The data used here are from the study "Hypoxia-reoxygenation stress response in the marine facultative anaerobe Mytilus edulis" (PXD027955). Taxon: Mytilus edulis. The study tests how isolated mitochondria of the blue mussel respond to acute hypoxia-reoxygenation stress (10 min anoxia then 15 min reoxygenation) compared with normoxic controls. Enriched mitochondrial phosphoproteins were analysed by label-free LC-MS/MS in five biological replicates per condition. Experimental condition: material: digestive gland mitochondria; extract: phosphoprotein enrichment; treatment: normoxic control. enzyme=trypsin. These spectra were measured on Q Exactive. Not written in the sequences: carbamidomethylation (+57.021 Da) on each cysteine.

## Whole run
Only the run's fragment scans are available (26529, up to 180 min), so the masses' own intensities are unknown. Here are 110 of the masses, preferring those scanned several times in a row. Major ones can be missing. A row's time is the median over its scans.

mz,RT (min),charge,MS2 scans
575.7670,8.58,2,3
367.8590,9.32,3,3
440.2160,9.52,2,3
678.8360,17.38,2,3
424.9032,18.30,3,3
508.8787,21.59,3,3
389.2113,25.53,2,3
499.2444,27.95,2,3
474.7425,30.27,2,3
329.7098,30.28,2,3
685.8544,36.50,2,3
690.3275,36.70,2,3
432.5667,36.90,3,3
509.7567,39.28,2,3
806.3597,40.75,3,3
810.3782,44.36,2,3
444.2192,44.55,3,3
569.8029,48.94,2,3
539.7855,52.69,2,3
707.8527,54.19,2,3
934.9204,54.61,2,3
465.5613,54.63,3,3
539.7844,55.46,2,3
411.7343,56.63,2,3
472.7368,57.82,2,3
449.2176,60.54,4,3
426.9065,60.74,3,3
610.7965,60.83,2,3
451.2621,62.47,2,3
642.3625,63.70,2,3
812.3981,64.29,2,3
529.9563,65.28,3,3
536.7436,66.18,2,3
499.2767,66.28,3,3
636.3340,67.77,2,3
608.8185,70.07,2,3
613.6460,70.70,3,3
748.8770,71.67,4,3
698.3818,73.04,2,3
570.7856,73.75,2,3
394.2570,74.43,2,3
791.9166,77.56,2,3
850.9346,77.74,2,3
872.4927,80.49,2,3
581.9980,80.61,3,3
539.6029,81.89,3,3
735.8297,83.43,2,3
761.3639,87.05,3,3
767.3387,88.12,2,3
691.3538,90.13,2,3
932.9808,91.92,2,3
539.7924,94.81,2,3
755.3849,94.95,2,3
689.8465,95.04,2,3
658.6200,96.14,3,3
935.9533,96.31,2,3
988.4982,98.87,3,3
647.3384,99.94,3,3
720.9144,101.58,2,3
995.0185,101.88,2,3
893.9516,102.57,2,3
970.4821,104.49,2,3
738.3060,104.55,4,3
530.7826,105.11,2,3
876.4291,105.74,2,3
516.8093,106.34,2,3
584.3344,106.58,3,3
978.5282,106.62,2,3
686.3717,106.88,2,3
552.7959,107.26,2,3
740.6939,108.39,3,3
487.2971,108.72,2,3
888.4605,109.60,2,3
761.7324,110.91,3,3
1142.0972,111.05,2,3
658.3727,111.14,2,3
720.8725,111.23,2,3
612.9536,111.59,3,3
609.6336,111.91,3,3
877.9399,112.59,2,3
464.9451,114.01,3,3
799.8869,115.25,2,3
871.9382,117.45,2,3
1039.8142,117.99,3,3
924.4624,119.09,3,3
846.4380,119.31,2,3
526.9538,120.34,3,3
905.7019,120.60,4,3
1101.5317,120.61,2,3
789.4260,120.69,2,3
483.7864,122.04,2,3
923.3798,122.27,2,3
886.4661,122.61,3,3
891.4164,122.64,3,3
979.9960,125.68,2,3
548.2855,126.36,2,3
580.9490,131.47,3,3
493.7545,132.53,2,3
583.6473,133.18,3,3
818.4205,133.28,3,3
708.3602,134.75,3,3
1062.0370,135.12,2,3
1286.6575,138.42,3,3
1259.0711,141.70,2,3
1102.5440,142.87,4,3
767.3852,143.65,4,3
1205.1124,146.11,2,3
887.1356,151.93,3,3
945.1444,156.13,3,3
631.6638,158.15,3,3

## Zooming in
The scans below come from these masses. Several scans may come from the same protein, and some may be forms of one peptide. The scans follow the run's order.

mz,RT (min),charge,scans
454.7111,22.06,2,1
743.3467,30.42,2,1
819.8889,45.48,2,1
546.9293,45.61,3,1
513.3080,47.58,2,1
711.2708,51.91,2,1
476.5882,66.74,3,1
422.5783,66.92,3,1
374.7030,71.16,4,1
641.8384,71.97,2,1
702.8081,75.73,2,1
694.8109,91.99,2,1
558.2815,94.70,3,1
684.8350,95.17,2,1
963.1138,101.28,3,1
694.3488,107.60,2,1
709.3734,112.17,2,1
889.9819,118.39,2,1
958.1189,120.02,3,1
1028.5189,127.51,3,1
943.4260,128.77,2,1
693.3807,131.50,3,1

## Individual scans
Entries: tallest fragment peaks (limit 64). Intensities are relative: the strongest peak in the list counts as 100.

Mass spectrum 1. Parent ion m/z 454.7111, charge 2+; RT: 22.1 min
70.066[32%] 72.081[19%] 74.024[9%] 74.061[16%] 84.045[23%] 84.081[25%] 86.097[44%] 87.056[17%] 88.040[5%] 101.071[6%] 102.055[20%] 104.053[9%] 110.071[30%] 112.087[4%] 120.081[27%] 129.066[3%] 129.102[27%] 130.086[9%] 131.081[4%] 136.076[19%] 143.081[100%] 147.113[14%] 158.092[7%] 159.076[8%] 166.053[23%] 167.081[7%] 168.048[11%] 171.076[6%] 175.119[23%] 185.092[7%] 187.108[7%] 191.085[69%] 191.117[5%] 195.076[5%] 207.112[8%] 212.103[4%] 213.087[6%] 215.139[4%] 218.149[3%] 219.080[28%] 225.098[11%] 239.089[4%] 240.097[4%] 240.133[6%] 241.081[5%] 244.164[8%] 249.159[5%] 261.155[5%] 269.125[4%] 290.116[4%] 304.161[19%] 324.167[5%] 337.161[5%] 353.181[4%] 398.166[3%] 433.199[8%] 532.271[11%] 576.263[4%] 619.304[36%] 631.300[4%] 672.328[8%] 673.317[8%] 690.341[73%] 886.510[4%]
Annotation: 175.119 [y1]; 304.161 [y2]; 433.199 [y3]; 532.271 [y4]; 619.304 [y5]; 690.341 [y6]; 219.080 [b2]; 290.116 [b3]; 158.092 [y1-NH3]; 672.328 [y6-H2O]; 673.317 [y6-NH3]; 337.161 [y6-NH3^2+]; 191.085 [a2]; 72.081 [immonium V]; 84.045 [immonium E-H2O]; 102.055 [immonium E]; 104.053 [immonium M]; 112.087 [immonium R-NH3]
Best candidate: SMASVEER
Est. probability: 99%

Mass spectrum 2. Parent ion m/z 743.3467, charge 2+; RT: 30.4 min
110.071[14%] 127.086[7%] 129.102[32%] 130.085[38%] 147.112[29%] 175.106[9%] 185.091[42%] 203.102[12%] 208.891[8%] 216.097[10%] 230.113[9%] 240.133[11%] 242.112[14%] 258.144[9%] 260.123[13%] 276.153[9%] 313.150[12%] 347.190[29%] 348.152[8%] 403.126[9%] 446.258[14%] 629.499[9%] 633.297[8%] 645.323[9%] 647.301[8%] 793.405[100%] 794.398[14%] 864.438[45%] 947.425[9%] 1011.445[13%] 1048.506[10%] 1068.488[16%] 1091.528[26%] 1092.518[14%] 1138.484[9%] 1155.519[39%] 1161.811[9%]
Annotation: 147.112 [y1]; 276.153 [y2]; 347.190 [y3]; 446.258 [y4]; 793.405 [y7]; 864.438 [y8]; 1068.488 [y10]; 1155.519 [y11]; 203.102 [b2]; 129.102 [y1-H2O]; 130.085 [y1-NH3]; 258.144 [y2-H2O]; 1091.528 [y11-CH4SO]; 185.091 [b2-H2O]; 313.150 [b3-H2O]; 175.106 [a2]; 216.097 [internal-QS]; 230.113 [internal-TQ]; 348.152 [internal-PSY]; 647.301 [internal-PSYVAE]
Best candidate: TTQSGM(+15.99)APSYVAEK
Est. probability: 99%

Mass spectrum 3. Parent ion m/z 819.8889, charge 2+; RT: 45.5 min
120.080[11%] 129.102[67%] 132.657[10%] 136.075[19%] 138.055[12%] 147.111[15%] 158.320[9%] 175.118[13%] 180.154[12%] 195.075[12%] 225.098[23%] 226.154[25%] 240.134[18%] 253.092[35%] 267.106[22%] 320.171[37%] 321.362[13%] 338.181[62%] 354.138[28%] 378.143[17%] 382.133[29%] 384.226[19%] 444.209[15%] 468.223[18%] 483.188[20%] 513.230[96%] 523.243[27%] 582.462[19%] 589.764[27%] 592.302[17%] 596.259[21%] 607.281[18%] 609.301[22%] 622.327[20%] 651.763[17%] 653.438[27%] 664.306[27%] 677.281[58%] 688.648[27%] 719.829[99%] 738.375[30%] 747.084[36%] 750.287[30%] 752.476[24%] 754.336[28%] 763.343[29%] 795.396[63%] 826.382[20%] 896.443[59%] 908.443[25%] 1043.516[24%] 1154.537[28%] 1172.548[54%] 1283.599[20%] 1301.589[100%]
Annotation: 513.230 [y4]; 738.375 [y6]; 795.396 [y7]; 896.443 [y8]; 1043.516 [y9]; 1172.548 [y10]; 1301.589 [y11]; 719.829 [y12^2+]; 763.343 [y13^2+]; 338.181 [b3]; 596.259 [b5]; 754.336 [b13^2+]; 1154.537 [y10-H2O]; 1283.599 [y11-H2O]; 320.171 [b3-H2O]; 826.382 [b7-H2O]; 225.098 [internal-SH]; 226.154 [internal-PK]; 253.092 [internal-HD]; 267.106 [internal-HE]; 354.138 [internal-SHE]; 382.133 [internal-HDE]; 607.281 [internal-PKHDE]; 120.080 [immonium F]
Best candidate: ISHEEFTGPKHDEL
Est. probability: 99%

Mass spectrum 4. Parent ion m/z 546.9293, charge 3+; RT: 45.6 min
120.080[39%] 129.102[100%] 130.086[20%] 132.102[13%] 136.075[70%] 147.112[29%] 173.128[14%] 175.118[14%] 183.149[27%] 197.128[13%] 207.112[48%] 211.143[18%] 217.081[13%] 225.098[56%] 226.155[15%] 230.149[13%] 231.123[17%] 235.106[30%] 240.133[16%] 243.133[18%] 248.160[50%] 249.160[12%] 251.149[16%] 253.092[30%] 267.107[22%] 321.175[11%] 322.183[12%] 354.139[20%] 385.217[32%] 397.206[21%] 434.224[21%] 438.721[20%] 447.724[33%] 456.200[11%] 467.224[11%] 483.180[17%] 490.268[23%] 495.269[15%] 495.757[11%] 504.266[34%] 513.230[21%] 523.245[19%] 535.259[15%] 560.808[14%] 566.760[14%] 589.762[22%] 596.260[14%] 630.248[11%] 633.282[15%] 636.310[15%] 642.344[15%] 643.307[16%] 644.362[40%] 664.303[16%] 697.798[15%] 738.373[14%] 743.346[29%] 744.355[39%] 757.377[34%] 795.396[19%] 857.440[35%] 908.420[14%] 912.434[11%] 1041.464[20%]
Same neutral mass as scan 3, in a different charge state and at about the same time. The peaks in common include that scan's b5, y4, y6 and y7.
Annotation: 132.102 [y1]; 513.230 [y4]; 738.373 [y6]; 795.396 [y7]; 467.224 [b4]; 596.260 [b5]; 243.133 [y2-H2O]; 173.128 [a2]; 120.080 [immonium F]
Best candidate: ISHEEFTGPKHDEL
Est. probability: 90%

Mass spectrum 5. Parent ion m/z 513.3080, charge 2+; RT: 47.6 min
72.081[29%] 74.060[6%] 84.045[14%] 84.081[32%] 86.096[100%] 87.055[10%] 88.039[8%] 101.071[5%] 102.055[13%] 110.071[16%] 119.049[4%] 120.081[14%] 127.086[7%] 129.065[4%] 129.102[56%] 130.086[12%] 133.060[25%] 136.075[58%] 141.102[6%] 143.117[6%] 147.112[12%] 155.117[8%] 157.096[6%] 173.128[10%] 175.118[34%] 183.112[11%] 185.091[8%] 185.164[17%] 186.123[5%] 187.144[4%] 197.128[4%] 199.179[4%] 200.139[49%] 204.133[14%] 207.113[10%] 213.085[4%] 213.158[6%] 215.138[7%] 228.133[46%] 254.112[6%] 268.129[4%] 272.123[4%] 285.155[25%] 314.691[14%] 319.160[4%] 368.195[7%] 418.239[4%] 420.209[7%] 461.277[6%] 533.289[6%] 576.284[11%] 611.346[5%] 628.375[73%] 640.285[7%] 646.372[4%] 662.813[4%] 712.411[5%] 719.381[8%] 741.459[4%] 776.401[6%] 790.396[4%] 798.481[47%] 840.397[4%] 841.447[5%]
Annotation: 175.118 [y1]; 418.239 [y3]; 628.375 [y5]; 314.691 [y5^2+]; 741.459 [y6]; 798.481 [y7]; 228.133 [b2]; 285.155 [b3]; 611.346 [y5-NH3]; 268.129 [b3-NH3]; 87.055 [a1]; 200.139 [a2]; 84.081 [immonium K-NH3]; 86.096 [immonium L/I]; 88.039 [immonium D]
Best candidate: NIGIPIKDR
Est. probability: 98%

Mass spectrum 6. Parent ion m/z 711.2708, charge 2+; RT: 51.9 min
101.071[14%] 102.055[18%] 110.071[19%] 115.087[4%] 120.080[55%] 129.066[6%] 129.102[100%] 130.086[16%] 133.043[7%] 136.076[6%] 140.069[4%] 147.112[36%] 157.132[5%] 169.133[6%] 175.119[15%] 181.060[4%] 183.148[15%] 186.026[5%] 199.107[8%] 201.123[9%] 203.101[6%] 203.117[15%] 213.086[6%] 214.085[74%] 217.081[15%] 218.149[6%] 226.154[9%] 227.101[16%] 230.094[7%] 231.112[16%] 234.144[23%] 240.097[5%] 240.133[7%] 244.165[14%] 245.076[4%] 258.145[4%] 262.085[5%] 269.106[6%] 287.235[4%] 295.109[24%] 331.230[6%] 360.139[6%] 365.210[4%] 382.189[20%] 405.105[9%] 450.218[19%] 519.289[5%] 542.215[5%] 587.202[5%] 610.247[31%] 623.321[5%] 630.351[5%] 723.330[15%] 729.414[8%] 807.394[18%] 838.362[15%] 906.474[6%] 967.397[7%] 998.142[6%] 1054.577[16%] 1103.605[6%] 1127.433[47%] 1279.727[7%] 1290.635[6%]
Annotation: 147.112 [y1]; 234.144 [y2]; 450.218 [y4]; 610.247 [y5]; 723.330 [y6]; 838.362 [y7]; 967.397 [y8]; 1127.433 [y9]; 295.109 [b2]; 129.102 [y1-H2O]; 130.086 [y1-NH3]; 231.112 [b2-CH4SO]; 405.105 [internal-CED]; 102.055 [immonium E]; 120.080 [immonium F]; 133.043 [immonium C(cam)]
Best candidate: FM(+15.99)CEDICTDSK
Est. probability: 99%

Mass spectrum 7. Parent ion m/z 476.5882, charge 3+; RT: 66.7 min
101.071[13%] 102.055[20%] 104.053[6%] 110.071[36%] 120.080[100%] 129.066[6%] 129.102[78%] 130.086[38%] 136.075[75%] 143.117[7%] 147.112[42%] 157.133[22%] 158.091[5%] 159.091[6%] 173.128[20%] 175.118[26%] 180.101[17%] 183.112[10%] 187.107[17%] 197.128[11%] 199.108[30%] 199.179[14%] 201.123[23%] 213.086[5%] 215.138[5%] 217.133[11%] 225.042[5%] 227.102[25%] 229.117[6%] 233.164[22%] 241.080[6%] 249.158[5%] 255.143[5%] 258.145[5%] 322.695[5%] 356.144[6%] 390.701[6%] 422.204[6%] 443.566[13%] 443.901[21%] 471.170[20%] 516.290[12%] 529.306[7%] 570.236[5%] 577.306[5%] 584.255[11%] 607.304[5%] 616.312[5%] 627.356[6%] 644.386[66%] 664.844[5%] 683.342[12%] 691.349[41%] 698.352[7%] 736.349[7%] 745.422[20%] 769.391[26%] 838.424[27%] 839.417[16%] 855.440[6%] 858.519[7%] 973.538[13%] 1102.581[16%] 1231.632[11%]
Annotation: 147.112 [y1]; 644.386 [y5]; 322.695 [y5^2+]; 745.422 [y6]; 858.519 [y7]; 973.538 [y8]; 1102.581 [y9]; 1231.632 [y10]; 616.312 [y10^2+]; 664.844 [y11^2+]; 443.566 [y11^3+]; 197.128 [b2]; 570.236 [b5]; 129.102 [y1-H2O]; 130.086 [y1-NH3]; 627.356 [y5-NH3]; 607.304 [y10-H2O^2+]; 356.144 [internal-PEE]; 471.170 [internal-PEED]; 584.255 [internal-PEEDL]; 102.055 [immonium E]; 120.080 [immonium F]; 443.901 [y11^3+ iso1]
Best candidate: VPEEDLTPRPFK
Est. probability: 99%

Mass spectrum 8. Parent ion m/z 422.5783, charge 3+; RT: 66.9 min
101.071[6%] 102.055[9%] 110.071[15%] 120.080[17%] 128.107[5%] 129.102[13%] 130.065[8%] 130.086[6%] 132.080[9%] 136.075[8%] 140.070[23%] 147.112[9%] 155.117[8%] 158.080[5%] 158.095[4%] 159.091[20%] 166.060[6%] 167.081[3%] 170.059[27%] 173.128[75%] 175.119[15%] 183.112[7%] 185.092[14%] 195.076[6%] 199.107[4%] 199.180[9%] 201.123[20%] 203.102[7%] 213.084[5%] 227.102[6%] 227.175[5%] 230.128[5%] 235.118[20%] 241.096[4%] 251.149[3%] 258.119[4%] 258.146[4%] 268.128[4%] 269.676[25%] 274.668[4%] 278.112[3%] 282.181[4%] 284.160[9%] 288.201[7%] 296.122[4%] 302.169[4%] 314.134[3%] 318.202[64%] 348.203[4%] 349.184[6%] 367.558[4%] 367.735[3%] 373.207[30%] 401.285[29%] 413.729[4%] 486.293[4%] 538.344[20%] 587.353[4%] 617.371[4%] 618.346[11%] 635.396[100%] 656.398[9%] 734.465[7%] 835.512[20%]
Annotation: 175.119 [y1]; 288.201 [y2]; 401.285 [y3]; 538.344 [y4]; 269.676 [y4^2+]; 635.396 [y5]; 318.202 [y5^2+]; 734.465 [y6]; 367.735 [y6^2+]; 835.512 [y7]; 213.084 [b2-H2O]; 314.134 [b3-H2O]; 102.055 [a1]; 203.102 [a2]; 173.128 [internal-TV-CO]; 183.112 [internal-TV-H2O]; 199.180 [internal-LI-CO]; 201.123 [internal-TV]; 227.175 [internal-LI]; 235.118 [internal-PH]; 251.149 [internal-HL]; 284.160 [internal-TTV-H2O]; 302.169 [internal-TTV]; 348.203 [internal-PHL]; 110.071 [immonium H]
Best candidate: ETTVTVPHLIR
Est. probability: 99%

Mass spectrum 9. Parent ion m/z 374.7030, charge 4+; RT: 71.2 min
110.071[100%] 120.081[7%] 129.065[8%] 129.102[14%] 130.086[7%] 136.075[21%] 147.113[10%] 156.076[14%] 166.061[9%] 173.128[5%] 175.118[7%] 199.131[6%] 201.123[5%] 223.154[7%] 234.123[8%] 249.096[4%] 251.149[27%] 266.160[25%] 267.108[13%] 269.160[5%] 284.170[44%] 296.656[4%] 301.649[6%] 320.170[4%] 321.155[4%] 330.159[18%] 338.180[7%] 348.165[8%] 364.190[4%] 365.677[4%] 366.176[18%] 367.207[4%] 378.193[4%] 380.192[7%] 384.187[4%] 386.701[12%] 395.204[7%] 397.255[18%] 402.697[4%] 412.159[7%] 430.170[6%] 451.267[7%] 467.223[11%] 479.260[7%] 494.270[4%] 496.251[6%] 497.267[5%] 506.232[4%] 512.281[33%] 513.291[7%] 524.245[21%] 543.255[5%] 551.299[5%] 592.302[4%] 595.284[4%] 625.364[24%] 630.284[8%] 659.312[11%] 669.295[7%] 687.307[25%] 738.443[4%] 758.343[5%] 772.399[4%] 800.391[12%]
Annotation: 147.113 [y1]; 284.170 [y2]; 397.255 [y3]; 199.131 [y3^2+]; 512.281 [y4]; 625.364 [y5]; 738.443 [y6]; 129.065 [b2]; 595.284 [b6]; 758.343 [b7]; 129.102 [y1-H2O]; 130.086 [y1-NH3]; 266.160 [y2-H2O]; 494.270 [y4-H2O]; 173.128 [internal-SL-CO]; 201.123 [internal-SL]; 223.154 [internal-LH-CO]; 249.096 [internal-HE-H2O]; 251.149 [internal-LH]; 267.108 [internal-HE]; 320.170 [internal-SLH-H2O]; 338.180 [internal-SLH]; 366.176 [internal-DIH]; 380.192 [internal-LHE]; 395.204 [internal-GSLH]; 412.159 [internal-HEY-H2O]; 430.170 [internal-HEY]; 467.223 [internal-SLHE]; 479.260 [internal-LDIH]; 543.255 [internal-LHEY]; 110.071 [immonium H]; 136.075 [immonium Y]
Best candidate: AGSLHEYLLDIHK
Est. probability: 99%

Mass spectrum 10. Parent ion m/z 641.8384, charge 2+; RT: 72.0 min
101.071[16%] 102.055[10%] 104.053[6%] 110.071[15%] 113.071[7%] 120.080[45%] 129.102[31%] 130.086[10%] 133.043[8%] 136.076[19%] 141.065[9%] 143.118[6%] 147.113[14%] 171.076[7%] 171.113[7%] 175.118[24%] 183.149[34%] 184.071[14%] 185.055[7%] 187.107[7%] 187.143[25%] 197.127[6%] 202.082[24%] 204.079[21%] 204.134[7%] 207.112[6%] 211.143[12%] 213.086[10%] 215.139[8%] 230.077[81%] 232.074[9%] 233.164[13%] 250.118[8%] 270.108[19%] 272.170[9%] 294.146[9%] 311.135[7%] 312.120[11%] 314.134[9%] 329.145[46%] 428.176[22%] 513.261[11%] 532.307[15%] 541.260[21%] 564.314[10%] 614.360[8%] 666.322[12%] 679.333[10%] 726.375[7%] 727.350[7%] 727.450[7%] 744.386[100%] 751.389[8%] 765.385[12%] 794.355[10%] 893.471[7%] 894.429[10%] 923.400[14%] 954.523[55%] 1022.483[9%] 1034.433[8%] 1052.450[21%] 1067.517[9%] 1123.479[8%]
Annotation: 147.113 [y1]; 204.134 [y2]; 532.307 [y5]; 744.386 [y7]; 954.523 [y9]; 230.077 [b2]; 329.145 [b3]; 129.102 [y1-H2O]; 130.086 [y1-NH3]; 187.107 [y2-NH3]; 726.375 [y7-H2O]; 311.135 [b3-H2O]; 312.120 [b3-NH3]; 202.082 [a2]; 314.134 [internal-PDT]; 428.176 [internal-PDTN]; 541.260 [internal-PDTNI]
Best candidate: NDVPIPDTNIGK
Est. probability: 99%

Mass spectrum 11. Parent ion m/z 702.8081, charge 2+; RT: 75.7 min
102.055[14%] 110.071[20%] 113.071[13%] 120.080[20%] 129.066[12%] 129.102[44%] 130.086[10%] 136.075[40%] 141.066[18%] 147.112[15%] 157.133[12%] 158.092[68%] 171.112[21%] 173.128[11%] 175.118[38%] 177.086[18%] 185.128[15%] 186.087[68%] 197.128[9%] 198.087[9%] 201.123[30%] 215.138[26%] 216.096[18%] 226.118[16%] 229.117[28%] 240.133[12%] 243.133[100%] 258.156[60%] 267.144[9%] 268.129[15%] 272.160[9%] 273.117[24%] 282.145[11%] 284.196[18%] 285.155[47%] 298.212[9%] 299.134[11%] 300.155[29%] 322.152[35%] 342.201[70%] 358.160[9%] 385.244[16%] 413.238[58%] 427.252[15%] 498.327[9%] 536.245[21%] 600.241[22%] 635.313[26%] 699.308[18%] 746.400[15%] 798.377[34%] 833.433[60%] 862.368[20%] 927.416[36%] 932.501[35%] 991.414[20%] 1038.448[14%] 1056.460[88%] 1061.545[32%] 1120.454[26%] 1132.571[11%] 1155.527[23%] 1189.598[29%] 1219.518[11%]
Annotation: 175.118 [y1]; 322.152 [y2]; 600.241 [y4]; 699.308 [y5]; 862.368 [y6]; 991.414 [y7]; 1120.454 [y8]; 1219.518 [y9]; 186.087 [b2]; 285.155 [b3]; 258.156 [y2-CH4SO]; 536.245 [y4-CH4SO]; 635.313 [y5-CH4SO]; 798.377 [y6-CH4SO]; 927.416 [y7-CH4SO]; 1056.460 [y8-CH4SO]; 1155.527 [y9-CH4SO]; 267.144 [b3-H2O]; 268.129 [b3-NH3]; 158.092 [a2]; 282.145 [internal-AVE-H2O]; 300.155 [internal-AVE]; 358.160 [internal-VEE]; 102.055 [immonium E]; 136.075 [immonium Y]
Best candidate: NAVEEYVYDM(+15.99)R
Est. probability: 99%

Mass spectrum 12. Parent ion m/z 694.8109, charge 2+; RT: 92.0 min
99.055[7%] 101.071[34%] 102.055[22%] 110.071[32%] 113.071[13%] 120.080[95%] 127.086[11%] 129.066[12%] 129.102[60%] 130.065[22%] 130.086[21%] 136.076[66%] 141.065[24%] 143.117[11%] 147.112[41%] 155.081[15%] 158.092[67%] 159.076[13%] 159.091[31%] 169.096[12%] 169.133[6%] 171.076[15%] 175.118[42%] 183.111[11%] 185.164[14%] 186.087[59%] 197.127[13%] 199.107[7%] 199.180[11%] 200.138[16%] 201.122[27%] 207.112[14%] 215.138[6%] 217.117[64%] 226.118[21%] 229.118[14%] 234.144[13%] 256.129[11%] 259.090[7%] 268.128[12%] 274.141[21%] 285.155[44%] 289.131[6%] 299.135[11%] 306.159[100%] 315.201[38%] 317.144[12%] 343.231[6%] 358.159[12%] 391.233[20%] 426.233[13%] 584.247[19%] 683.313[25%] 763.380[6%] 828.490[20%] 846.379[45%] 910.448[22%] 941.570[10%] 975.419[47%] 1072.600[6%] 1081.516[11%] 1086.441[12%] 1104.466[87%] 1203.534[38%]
Relative to scan 11, this peptide measures about 15.99 Da lighter. The peaks in common include that scan's b2, b3 and y1. Moved by the same mass: scan 11's y2 to 306.159, y4 to 584.247, y5 to 683.313, y6 to 846.379, y7 to 975.419.
Annotation: 175.118 [y1]; 306.159 [y2]; 584.247 [y4]; 683.313 [y5]; 846.379 [y6]; 975.419 [y7]; 1104.466 [y8]; 1203.534 [y9]; 186.087 [b2]; 285.155 [b3]; 289.131 [y2-NH3]; 268.128 [b3-NH3]; 158.092 [a2]; 201.122 [internal-VE-CO]; 229.118 [internal-VE]; 259.090 [internal-EE]; 358.159 [internal-VEE]; 102.055 [immonium E]; 136.076 [immonium Y]
Best candidate: NAVEEYVYDMR
Est. probability: 99%

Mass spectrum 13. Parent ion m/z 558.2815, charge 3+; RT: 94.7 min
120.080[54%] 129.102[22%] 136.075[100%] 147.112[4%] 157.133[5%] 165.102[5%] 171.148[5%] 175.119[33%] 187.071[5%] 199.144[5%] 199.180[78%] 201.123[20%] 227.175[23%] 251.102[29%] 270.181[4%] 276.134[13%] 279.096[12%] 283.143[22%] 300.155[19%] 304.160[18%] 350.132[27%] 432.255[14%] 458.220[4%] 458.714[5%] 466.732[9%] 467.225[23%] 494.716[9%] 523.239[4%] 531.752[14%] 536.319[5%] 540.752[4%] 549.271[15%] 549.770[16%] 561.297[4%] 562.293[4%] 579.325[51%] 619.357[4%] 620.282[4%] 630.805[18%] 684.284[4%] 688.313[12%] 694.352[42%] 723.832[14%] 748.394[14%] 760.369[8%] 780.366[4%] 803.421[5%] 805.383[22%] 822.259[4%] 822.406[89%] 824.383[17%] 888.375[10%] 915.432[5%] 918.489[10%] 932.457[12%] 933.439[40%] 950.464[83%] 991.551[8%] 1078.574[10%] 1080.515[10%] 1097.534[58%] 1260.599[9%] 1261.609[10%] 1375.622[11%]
Annotation: 175.119 [y1]; 304.160 [y2]; 432.255 [y3]; 579.325 [y4]; 694.352 [y5]; 822.406 [y6]; 950.464 [y7]; 1097.534 [y8]; 549.271 [y8^2+]; 1260.599 [y9]; 630.805 [y9^2+]; 1375.622 [y10]; 688.313 [y10^2+]; 723.832 [y11^2+]; 780.366 [y12^2+]; 227.175 [b2]; 562.293 [y4-NH3]; 805.383 [y6-NH3]; 932.457 [y7-H2O]; 933.439 [y7-NH3]; 466.732 [y7-H2O^2+]; 467.225 [y7-NH3^2+]; 1080.515 [y8-NH3]; 540.752 [y8-NH3^2+]; 199.180 [a2]; 187.071 [internal-AD]; 251.102 [internal-DY-CO]; 276.134 [internal-FQ]; 279.096 [internal-DY]; 300.155 [internal-LAD]; 350.132 [internal-ADY]; 120.080 [immonium F]; 136.075 [immonium Y]; 549.770 [y8^2+ iso1]; 1261.609 [y9 iso1]
Best candidate: ILADYFQQDFKER
Est. probability: 99%

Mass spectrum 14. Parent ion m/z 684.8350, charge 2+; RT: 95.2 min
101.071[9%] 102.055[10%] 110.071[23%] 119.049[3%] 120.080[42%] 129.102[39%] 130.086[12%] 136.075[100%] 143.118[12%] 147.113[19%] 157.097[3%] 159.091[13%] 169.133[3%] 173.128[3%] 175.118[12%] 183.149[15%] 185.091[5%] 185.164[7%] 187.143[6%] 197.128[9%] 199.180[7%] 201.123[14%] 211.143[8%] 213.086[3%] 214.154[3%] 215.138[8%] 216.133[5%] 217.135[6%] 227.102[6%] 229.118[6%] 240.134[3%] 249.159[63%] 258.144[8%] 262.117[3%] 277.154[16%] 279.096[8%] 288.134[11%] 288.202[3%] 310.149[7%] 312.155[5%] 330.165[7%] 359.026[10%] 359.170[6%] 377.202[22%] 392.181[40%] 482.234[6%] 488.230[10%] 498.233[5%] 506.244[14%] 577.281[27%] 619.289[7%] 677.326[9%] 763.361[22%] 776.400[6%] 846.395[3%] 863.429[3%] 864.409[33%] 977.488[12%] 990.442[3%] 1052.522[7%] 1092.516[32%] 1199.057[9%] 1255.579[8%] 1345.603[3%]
Annotation: 147.113 [y1]; 377.202 [y3]; 506.244 [y4]; 577.281 [y5]; 763.361 [y6]; 864.409 [y7]; 977.488 [y8]; 1092.516 [y9]; 1255.579 [y10]; 277.154 [b2]; 392.181 [b3]; 863.429 [b7]; 129.102 [y1-H2O]; 130.086 [y1-NH3]; 258.144 [y2-H2O]; 488.230 [y4-H2O]; 846.395 [y7-H2O]; 619.289 [y10-H2O^2+]; 249.159 [a2]; 187.143 [internal-IT-CO]; 197.128 [internal-IT-H2O]; 201.123 [internal-DI-CO]; 215.138 [internal-IT]; 229.118 [internal-DI]; 279.096 [internal-YD]; 288.134 [internal-TW]; 312.155 [internal-DIT-H2O]; 330.165 [internal-DIT]; 359.170 [internal-TWA]; 102.055 [immonium E]; 136.075 [immonium Y]; 159.091 [immonium W]
Best candidate: LYDITWAETEK
Est. probability: 99%

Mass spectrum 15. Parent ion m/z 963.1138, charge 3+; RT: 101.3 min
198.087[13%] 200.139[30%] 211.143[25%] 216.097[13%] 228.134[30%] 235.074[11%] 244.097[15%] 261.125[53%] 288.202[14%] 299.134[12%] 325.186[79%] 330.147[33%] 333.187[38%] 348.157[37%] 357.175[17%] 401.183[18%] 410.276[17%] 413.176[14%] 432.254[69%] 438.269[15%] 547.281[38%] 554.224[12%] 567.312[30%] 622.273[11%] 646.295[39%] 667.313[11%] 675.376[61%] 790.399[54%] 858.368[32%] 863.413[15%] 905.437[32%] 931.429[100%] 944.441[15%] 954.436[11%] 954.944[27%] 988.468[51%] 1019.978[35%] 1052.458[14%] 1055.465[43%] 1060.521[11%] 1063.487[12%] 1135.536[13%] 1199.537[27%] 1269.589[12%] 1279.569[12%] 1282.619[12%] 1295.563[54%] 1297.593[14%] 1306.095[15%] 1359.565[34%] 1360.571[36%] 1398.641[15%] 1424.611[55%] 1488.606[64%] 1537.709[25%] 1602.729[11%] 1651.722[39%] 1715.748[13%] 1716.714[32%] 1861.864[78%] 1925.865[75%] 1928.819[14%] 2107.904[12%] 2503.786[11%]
Annotation: 333.187 [y3]; 432.254 [y4]; 547.281 [y5]; 675.376 [y6]; 790.399 [y7]; 905.437 [y8]; 1052.458 [y9]; 1199.537 [y10]; 1359.565 [y11]; 1488.606 [y12]; 1715.748 [y14]; 858.368 [y14^2+]; 1925.865 [y16]; 1019.978 [y17^2+]; 1063.487 [y18^2+]; 261.125 [b2]; 348.157 [b3]; 988.468 [y9-CH4SO]; 1135.536 [y10-CH4SO]; 1295.563 [y11-CH4SO]; 1424.611 [y12-CH4SO]; 1651.722 [y14-CH4SO]; 1861.864 [y16-CH4SO]; 954.436 [y16-H2O^2+]; 330.147 [b3-H2O]; 401.183 [b4-H2O]; 944.441 [b9-H2O]; 198.087 [internal-NT-H2O]; 200.139 [internal-IN-CO]; 211.143 [internal-IP]; 216.097 [internal-NT]; 228.134 [internal-IN]; 235.074 [internal-M(+15.99)S]; 325.186 [internal-PIN]; 357.175 [internal-NIE]; 438.269 [internal-IPIN]; 567.312 [internal-PINIE]; 1360.571 [y11 iso1]
Best candidate: LM(+15.99)SANTQSIPINIECFM(+15.99)DDKDVTGR
Est. probability: 99%

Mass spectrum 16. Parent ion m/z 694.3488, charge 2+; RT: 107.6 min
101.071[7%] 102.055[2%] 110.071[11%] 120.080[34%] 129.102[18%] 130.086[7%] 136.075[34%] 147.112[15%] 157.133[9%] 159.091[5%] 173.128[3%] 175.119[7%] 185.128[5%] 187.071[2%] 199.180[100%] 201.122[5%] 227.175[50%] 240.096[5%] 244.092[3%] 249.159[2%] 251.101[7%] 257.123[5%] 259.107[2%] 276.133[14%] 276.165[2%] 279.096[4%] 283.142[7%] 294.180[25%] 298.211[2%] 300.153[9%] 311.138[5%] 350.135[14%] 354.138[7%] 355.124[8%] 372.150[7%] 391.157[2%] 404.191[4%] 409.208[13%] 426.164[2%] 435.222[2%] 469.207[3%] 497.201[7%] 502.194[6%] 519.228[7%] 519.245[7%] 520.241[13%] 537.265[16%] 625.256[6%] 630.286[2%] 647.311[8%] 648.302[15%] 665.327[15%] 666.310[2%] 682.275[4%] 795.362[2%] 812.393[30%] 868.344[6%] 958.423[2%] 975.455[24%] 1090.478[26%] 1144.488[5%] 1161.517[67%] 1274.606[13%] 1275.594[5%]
Against scan 13, the neutral mass is about 285.14 Da lighter. The peaks in common include scan 13's b2. Shifted by that mass: that scan's y3 to 147.112 (y1 here), y4 to 294.180 (y2 here), y5 to 409.208 (y3 here), y6 to 537.265 (y4 here), y7 to 665.327 (y5 here).
Annotation: 147.112 [y1]; 294.180 [y2]; 409.208 [y3]; 537.265 [y4]; 665.327 [y5]; 812.393 [y6]; 975.455 [y7]; 1090.478 [y8]; 1161.517 [y9]; 1274.606 [y10]; 227.175 [b2]; 298.211 [b3]; 129.102 [y1-H2O]; 130.086 [y1-NH3]; 520.241 [y4-NH3]; 647.311 [y5-H2O]; 648.302 [y5-NH3]; 795.362 [y6-NH3]; 958.423 [y7-NH3]; 1144.488 [y9-NH3]; 199.180 [a2]; 157.133 [internal-LA-CO]; 185.128 [internal-LA]; 187.071 [internal-AD]; 244.092 [internal-QD]; 251.101 [internal-DY-CO]; 257.123 [internal-QQ]; 276.133 [internal-FQ]; 279.096 [internal-DY]; 283.142 [internal-YF-CO]; 300.153 [internal-LAD]; 311.138 [internal-YF]; 350.135 [internal-ADY]; 372.150 [internal-QQD]; 391.157 [internal-QDF]; 404.191 [internal-FQQ]; 426.164 [internal-DYF]; 497.201 [internal-ADYF]; 101.071 [immonium Q]; 120.080 [immonium F]; 136.075 [immonium Y]
Best candidate: ILADYFQQDFK
Est. probability: 99%

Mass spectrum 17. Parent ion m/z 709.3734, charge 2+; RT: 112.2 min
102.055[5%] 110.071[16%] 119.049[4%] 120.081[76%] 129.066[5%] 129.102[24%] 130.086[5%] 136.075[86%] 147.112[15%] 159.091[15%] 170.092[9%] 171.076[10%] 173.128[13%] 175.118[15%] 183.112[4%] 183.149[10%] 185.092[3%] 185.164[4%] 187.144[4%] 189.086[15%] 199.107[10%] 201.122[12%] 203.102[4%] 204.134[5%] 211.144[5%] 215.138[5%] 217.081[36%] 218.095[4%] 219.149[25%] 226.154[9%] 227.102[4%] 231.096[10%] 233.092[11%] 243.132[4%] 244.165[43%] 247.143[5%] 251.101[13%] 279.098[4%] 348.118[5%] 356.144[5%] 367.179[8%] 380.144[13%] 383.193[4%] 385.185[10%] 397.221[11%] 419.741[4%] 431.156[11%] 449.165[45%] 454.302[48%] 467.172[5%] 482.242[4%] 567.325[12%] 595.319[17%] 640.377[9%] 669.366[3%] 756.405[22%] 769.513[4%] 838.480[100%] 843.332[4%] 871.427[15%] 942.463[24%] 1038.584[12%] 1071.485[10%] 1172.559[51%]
Annotation: 147.112 [y1]; 244.165 [y2]; 454.302 [y4]; 640.377 [y5]; 838.480 [y7]; 419.741 [y7^2+]; 1038.584 [y9]; 217.081 [b2]; 380.144 [b3]; 467.172 [b4]; 129.102 [y1-H2O]; 130.086 [y1-NH3]; 226.154 [y2-H2O]; 449.165 [b4-H2O]; 189.086 [a2]; 173.128 [internal-SI-CO]; 183.112 [internal-SI-H2O]; 183.149 [internal-IP-CO]; 199.107 [internal-PT]; 201.122 [internal-SI]; 211.144 [internal-IP]; 233.092 [internal-YS-H2O]; 251.101 [internal-YS]; 279.098 [internal-DY]; 385.185 [internal-PTW]; 397.221 [internal-WPL]; 595.319 [internal-PTWPL]; 136.075 [immonium Y]; 159.091 [immonium W]
Best candidate: TDYSIPTWPLPK
Est. probability: 99%

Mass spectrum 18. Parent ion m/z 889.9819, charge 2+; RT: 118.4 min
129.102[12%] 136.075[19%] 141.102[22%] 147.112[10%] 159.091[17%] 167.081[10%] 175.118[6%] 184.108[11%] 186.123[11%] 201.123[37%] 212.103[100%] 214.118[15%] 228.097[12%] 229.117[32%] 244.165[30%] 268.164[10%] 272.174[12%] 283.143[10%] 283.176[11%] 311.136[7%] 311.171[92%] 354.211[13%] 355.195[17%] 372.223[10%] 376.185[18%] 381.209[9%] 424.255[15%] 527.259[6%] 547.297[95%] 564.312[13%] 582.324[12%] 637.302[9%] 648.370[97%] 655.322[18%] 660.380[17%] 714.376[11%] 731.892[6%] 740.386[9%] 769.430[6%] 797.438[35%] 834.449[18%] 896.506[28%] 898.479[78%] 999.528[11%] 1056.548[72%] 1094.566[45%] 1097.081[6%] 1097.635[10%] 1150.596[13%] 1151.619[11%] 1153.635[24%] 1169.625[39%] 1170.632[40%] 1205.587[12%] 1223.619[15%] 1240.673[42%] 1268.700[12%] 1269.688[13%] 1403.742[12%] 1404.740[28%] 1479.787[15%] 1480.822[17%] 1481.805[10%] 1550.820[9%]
Annotation: 147.112 [y1]; 244.165 [y2]; 372.223 [y3]; 898.479 [y8]; 999.528 [y9]; 1056.548 [y10]; 1169.625 [y11]; 1268.700 [y12]; 1479.787 [y14]; 129.102 [y1-H2O]; 354.211 [y3-H2O]; 355.195 [y3-NH3]; 1151.619 [y11-H2O]; 731.892 [y14-NH3^2+]; 272.174 [a2]; 311.171 [internal-PNV]; 424.255 [internal-PNVL]; 527.259 [internal-PSGWV]; 582.324 [internal-PNVLGT]; 655.322 [internal-PSGWVQ]; 159.091 [immonium W]; 1170.632 [y11 iso1]
Best candidate: LWPNVLGTPSGWVQPK
Est. probability: 99%

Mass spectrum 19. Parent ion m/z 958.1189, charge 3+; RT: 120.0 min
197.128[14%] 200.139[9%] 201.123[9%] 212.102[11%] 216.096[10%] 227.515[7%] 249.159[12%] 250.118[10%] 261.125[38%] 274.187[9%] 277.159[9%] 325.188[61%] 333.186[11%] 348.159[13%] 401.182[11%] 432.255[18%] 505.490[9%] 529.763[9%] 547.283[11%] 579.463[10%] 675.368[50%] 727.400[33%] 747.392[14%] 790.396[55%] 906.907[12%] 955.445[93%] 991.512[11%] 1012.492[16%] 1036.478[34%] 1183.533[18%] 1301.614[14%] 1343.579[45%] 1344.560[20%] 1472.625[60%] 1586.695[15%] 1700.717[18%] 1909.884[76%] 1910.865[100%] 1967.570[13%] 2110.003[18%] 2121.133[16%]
Annotation: 333.186 [y3]; 432.255 [y4]; 547.283 [y5]; 675.368 [y6]; 790.396 [y7]; 1036.478 [y9]; 1183.533 [y10]; 1343.579 [y11]; 1472.625 [y12]; 906.907 [y15^2+]; 1909.884 [y16]; 955.445 [y16^2+]; 2110.003 [y18]; 261.125 [b2]; 348.159 [b3]; 197.128 [b2-CH4SO]; 401.182 [b4-H2O]; 201.123 [internal-SI]; 216.096 [internal-NT]; 325.188 [internal-PIN]
Best candidate: LM(+15.99)SANTQSIPINIECFMDDKDVTGR at M+1
Est. probability: 95%

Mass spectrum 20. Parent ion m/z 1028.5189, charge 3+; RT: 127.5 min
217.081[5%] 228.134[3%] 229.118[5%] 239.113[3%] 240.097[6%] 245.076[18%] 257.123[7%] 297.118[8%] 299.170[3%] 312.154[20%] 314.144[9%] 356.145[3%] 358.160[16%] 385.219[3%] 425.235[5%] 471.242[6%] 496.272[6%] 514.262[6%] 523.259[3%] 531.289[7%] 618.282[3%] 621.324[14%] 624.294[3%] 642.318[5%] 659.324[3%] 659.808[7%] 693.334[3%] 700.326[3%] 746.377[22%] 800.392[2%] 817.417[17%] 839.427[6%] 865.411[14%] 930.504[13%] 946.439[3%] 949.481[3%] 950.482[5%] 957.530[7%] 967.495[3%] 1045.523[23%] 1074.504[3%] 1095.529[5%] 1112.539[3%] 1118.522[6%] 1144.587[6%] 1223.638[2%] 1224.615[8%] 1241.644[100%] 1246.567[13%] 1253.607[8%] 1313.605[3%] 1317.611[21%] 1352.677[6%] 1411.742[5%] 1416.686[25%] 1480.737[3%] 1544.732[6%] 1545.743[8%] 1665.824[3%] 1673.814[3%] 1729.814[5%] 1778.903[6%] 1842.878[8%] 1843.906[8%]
Annotation: 531.289 [y4]; 746.377 [y6]; 817.417 [y7]; 930.504 [y8]; 1045.523 [y9]; 523.259 [y9^2+]; 1144.587 [y10]; 1241.644 [y11]; 621.324 [y11^2+]; 1411.742 [y13]; 245.076 [b2]; 358.160 [b3]; 471.242 [b4]; 618.282 [b5]; 1118.522 [b9]; 1246.567 [b10]; 1317.611 [b11]; 1416.686 [b12]; 1544.732 [b13]; 1729.814 [b15]; 865.411 [b15^2+]; 1842.878 [b16]; 385.219 [y3-H2O]; 514.262 [y4-NH3]; 642.318 [y5-NH3]; 800.392 [y7-NH3]; 1223.638 [y11-H2O]; 1224.615 [y11-NH3]; 1253.607 [b11-CH4SO]; 1352.677 [b12-CH4SO]; 700.326 [b12-NH3^2+]; 1480.737 [b13-CH4SO]; 1665.824 [b15-CH4SO]; 1778.903 [b16-CH4SO]; 217.081 [a2]; 228.134 [internal-VQ]; 229.118 [internal-DL]; 257.123 [internal-QQ]; 299.170 [internal-QAV]; 312.154 [internal-PVD]; 314.144 [internal-QQG]; 425.235 [internal-IPVD]; 496.272 [internal-PVDLA]; 1545.743 [b13 iso1]
Best candidate: DELIM(+15.99)YLSHQAVQQGIPVDLASQQQQK
Est. probability: 99%

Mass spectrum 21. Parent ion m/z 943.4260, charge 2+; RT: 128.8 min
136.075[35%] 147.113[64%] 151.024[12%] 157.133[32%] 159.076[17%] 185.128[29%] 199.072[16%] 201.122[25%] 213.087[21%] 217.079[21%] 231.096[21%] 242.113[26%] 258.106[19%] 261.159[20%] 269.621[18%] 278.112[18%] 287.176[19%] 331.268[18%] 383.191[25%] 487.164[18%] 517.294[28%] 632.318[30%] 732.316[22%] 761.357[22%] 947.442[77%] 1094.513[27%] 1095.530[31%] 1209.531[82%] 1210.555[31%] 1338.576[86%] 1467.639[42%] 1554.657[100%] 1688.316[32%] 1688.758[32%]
Annotation: 147.113 [y1]; 517.294 [y4]; 632.318 [y5]; 761.357 [y6]; 947.442 [y7]; 1094.513 [y8]; 1209.531 [y9]; 1338.576 [y10]; 1467.639 [y11]; 1554.657 [y12]; 185.128 [b2]; 157.133 [a2]; 199.072 [internal-SE-H2O]; 217.079 [internal-SE]; 258.106 [internal-EQ]; 261.159 [internal-LF]
Best candidate: ALFSEEDFWEDEQLK
Est. probability: 99%

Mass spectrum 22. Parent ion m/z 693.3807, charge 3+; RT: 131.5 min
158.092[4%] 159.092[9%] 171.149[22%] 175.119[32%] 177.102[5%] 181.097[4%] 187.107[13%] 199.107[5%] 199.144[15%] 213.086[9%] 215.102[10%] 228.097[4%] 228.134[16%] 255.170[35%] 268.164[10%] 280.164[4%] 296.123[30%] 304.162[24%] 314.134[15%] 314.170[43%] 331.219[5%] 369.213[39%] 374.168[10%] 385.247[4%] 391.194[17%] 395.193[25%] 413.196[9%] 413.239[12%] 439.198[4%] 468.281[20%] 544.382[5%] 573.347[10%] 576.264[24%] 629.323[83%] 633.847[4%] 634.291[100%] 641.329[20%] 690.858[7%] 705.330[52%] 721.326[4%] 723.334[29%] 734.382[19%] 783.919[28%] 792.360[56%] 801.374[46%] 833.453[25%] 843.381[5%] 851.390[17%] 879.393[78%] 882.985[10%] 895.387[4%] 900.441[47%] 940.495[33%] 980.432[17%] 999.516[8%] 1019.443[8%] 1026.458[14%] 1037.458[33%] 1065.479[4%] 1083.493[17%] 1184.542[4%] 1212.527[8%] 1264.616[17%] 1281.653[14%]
Annotation: 175.119 [y1]; 331.219 [y2]; 573.347 [y4]; 1281.653 [y10]; 641.329 [y10^2+]; 690.858 [y11^2+]; 734.382 [y12^2+]; 783.919 [y13^2+]; 833.453 [y14^2+]; 882.985 [y15^2+]; 940.495 [y16^2+]; 199.144 [b2]; 314.170 [b3]; 413.239 [b4]; 158.092 [y1-NH3]; 1264.616 [y10-NH3]; 171.149 [a2]; 385.247 [a4]
Best candidate: VVDVVVSVPTFFTDIERR
Est. probability: 99%

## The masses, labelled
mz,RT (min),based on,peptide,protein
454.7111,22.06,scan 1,SMASVEER,MRPS30 (A0A8S3SB90)
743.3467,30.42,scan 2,TTQSGM(+15.99)APSYVAEK,DHRS7B (A0A8S3R352)
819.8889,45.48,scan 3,ISHEEFTGPKHDEL,peptidylprolyl isomerase (A0A8S3T477)
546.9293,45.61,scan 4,ISHEEFTGPKHDEL,peptidylprolyl isomerase (A0A8S3T477)
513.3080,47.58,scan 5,NIGIPIKDR,HSPA4 (A0A8S3UTD7)
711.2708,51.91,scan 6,FM(+15.99)CEDICTDSK,TRIM2_3 (A0A8S3SQ87)
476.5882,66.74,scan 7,VPEEDLTPRPFK,Uncharacterized protein (A0A8S3UHQ3)
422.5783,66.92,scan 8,ETTVTVPHLIR,Uncharacterized protein (A0A8S3UHQ3)
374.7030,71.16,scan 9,AGSLHEYLLDIHK,CYP20A (A0A8S3RXN7)
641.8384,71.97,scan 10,NDVPIPDTNIGK,HSPA4 (A0A8S3UTD7)
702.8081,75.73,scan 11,NAVEEYVYDM(+15.99)R,HSPA4 (A0A8S3UTD7)
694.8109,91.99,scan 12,NAVEEYVYDMR,HSPA4 (A0A8S3UTD7)
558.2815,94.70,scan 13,ILADYFQQDFKER,HSPA4 (A0A8S3UTD7)
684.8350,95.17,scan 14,LYDITWAETEK,CYP20A (A0A8S3RXN7)
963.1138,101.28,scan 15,LM(+15.99)SANTQSIPINIECFM(+15.99)DDKDVTGR,HSPA4 (A0A8S3UTD7)
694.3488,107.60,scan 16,ILADYFQQDFK,HSPA4 (A0A8S3UTD7)
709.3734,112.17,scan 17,TDYSIPTWPLPK,MRPS30 (A0A8S3SB90)
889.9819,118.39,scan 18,LWPNVLGTPSGWVQPK,MRPS30 (A0A8S3SB90)
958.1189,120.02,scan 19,LM(+15.99)SANTQSIPINIECFMDDKDVTGR at M+1,HSPA4 (A0A8S3UTD7)
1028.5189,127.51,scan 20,DELIM(+15.99)YLSHQAVQQGIPVDLASQQQQK,peptidylprolyl isomerase (A0A8S3T477)
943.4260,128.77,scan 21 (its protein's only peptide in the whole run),ALFSEEDFWEDEQLK,Uncharacterized protein (A0A8S3Q503) (rests on one peptide)
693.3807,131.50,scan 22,VVDVVVSVPTFFTDIERR,HSPA4 (A0A8S3UTD7)

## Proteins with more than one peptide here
- Scans 1, 17 and 18: 3 peptides of MRPS30 (MEDL_32520, A0A8S3SB90). These scans cover residues 76-83, 232-243 and 289-304 of its 491 residues.
- Scans 3, 4 and 20: 2 peptides of peptidylprolyl isomerase (MEDL_39664, A0A8S3T477). These scans cover residues 112-138 and 155-168 of its 168 residues.
- Scans 5, 10, 11, 12, 13, 15, 16, 19 and 22: 7 peptides of HSPA4 (MEDL_61078, A0A8S3UTD7). These scans cover residues 152-169, 242-254, 279-303, 452-463, 630-640 and 691-699 of its 712 residues.
- Scans 7 and 8: 2 peptides of Uncharacterized protein (MEDL_57681, A0A8S3UHQ3). These scans cover residues 70-80 and 82-93 of its 166 residues.
- Scans 9 and 14: 2 peptides of CYP20A (MEDL_27626, A0A8S3RXN7). These scans cover residues 51-63 and 199-209 of its 468 residues.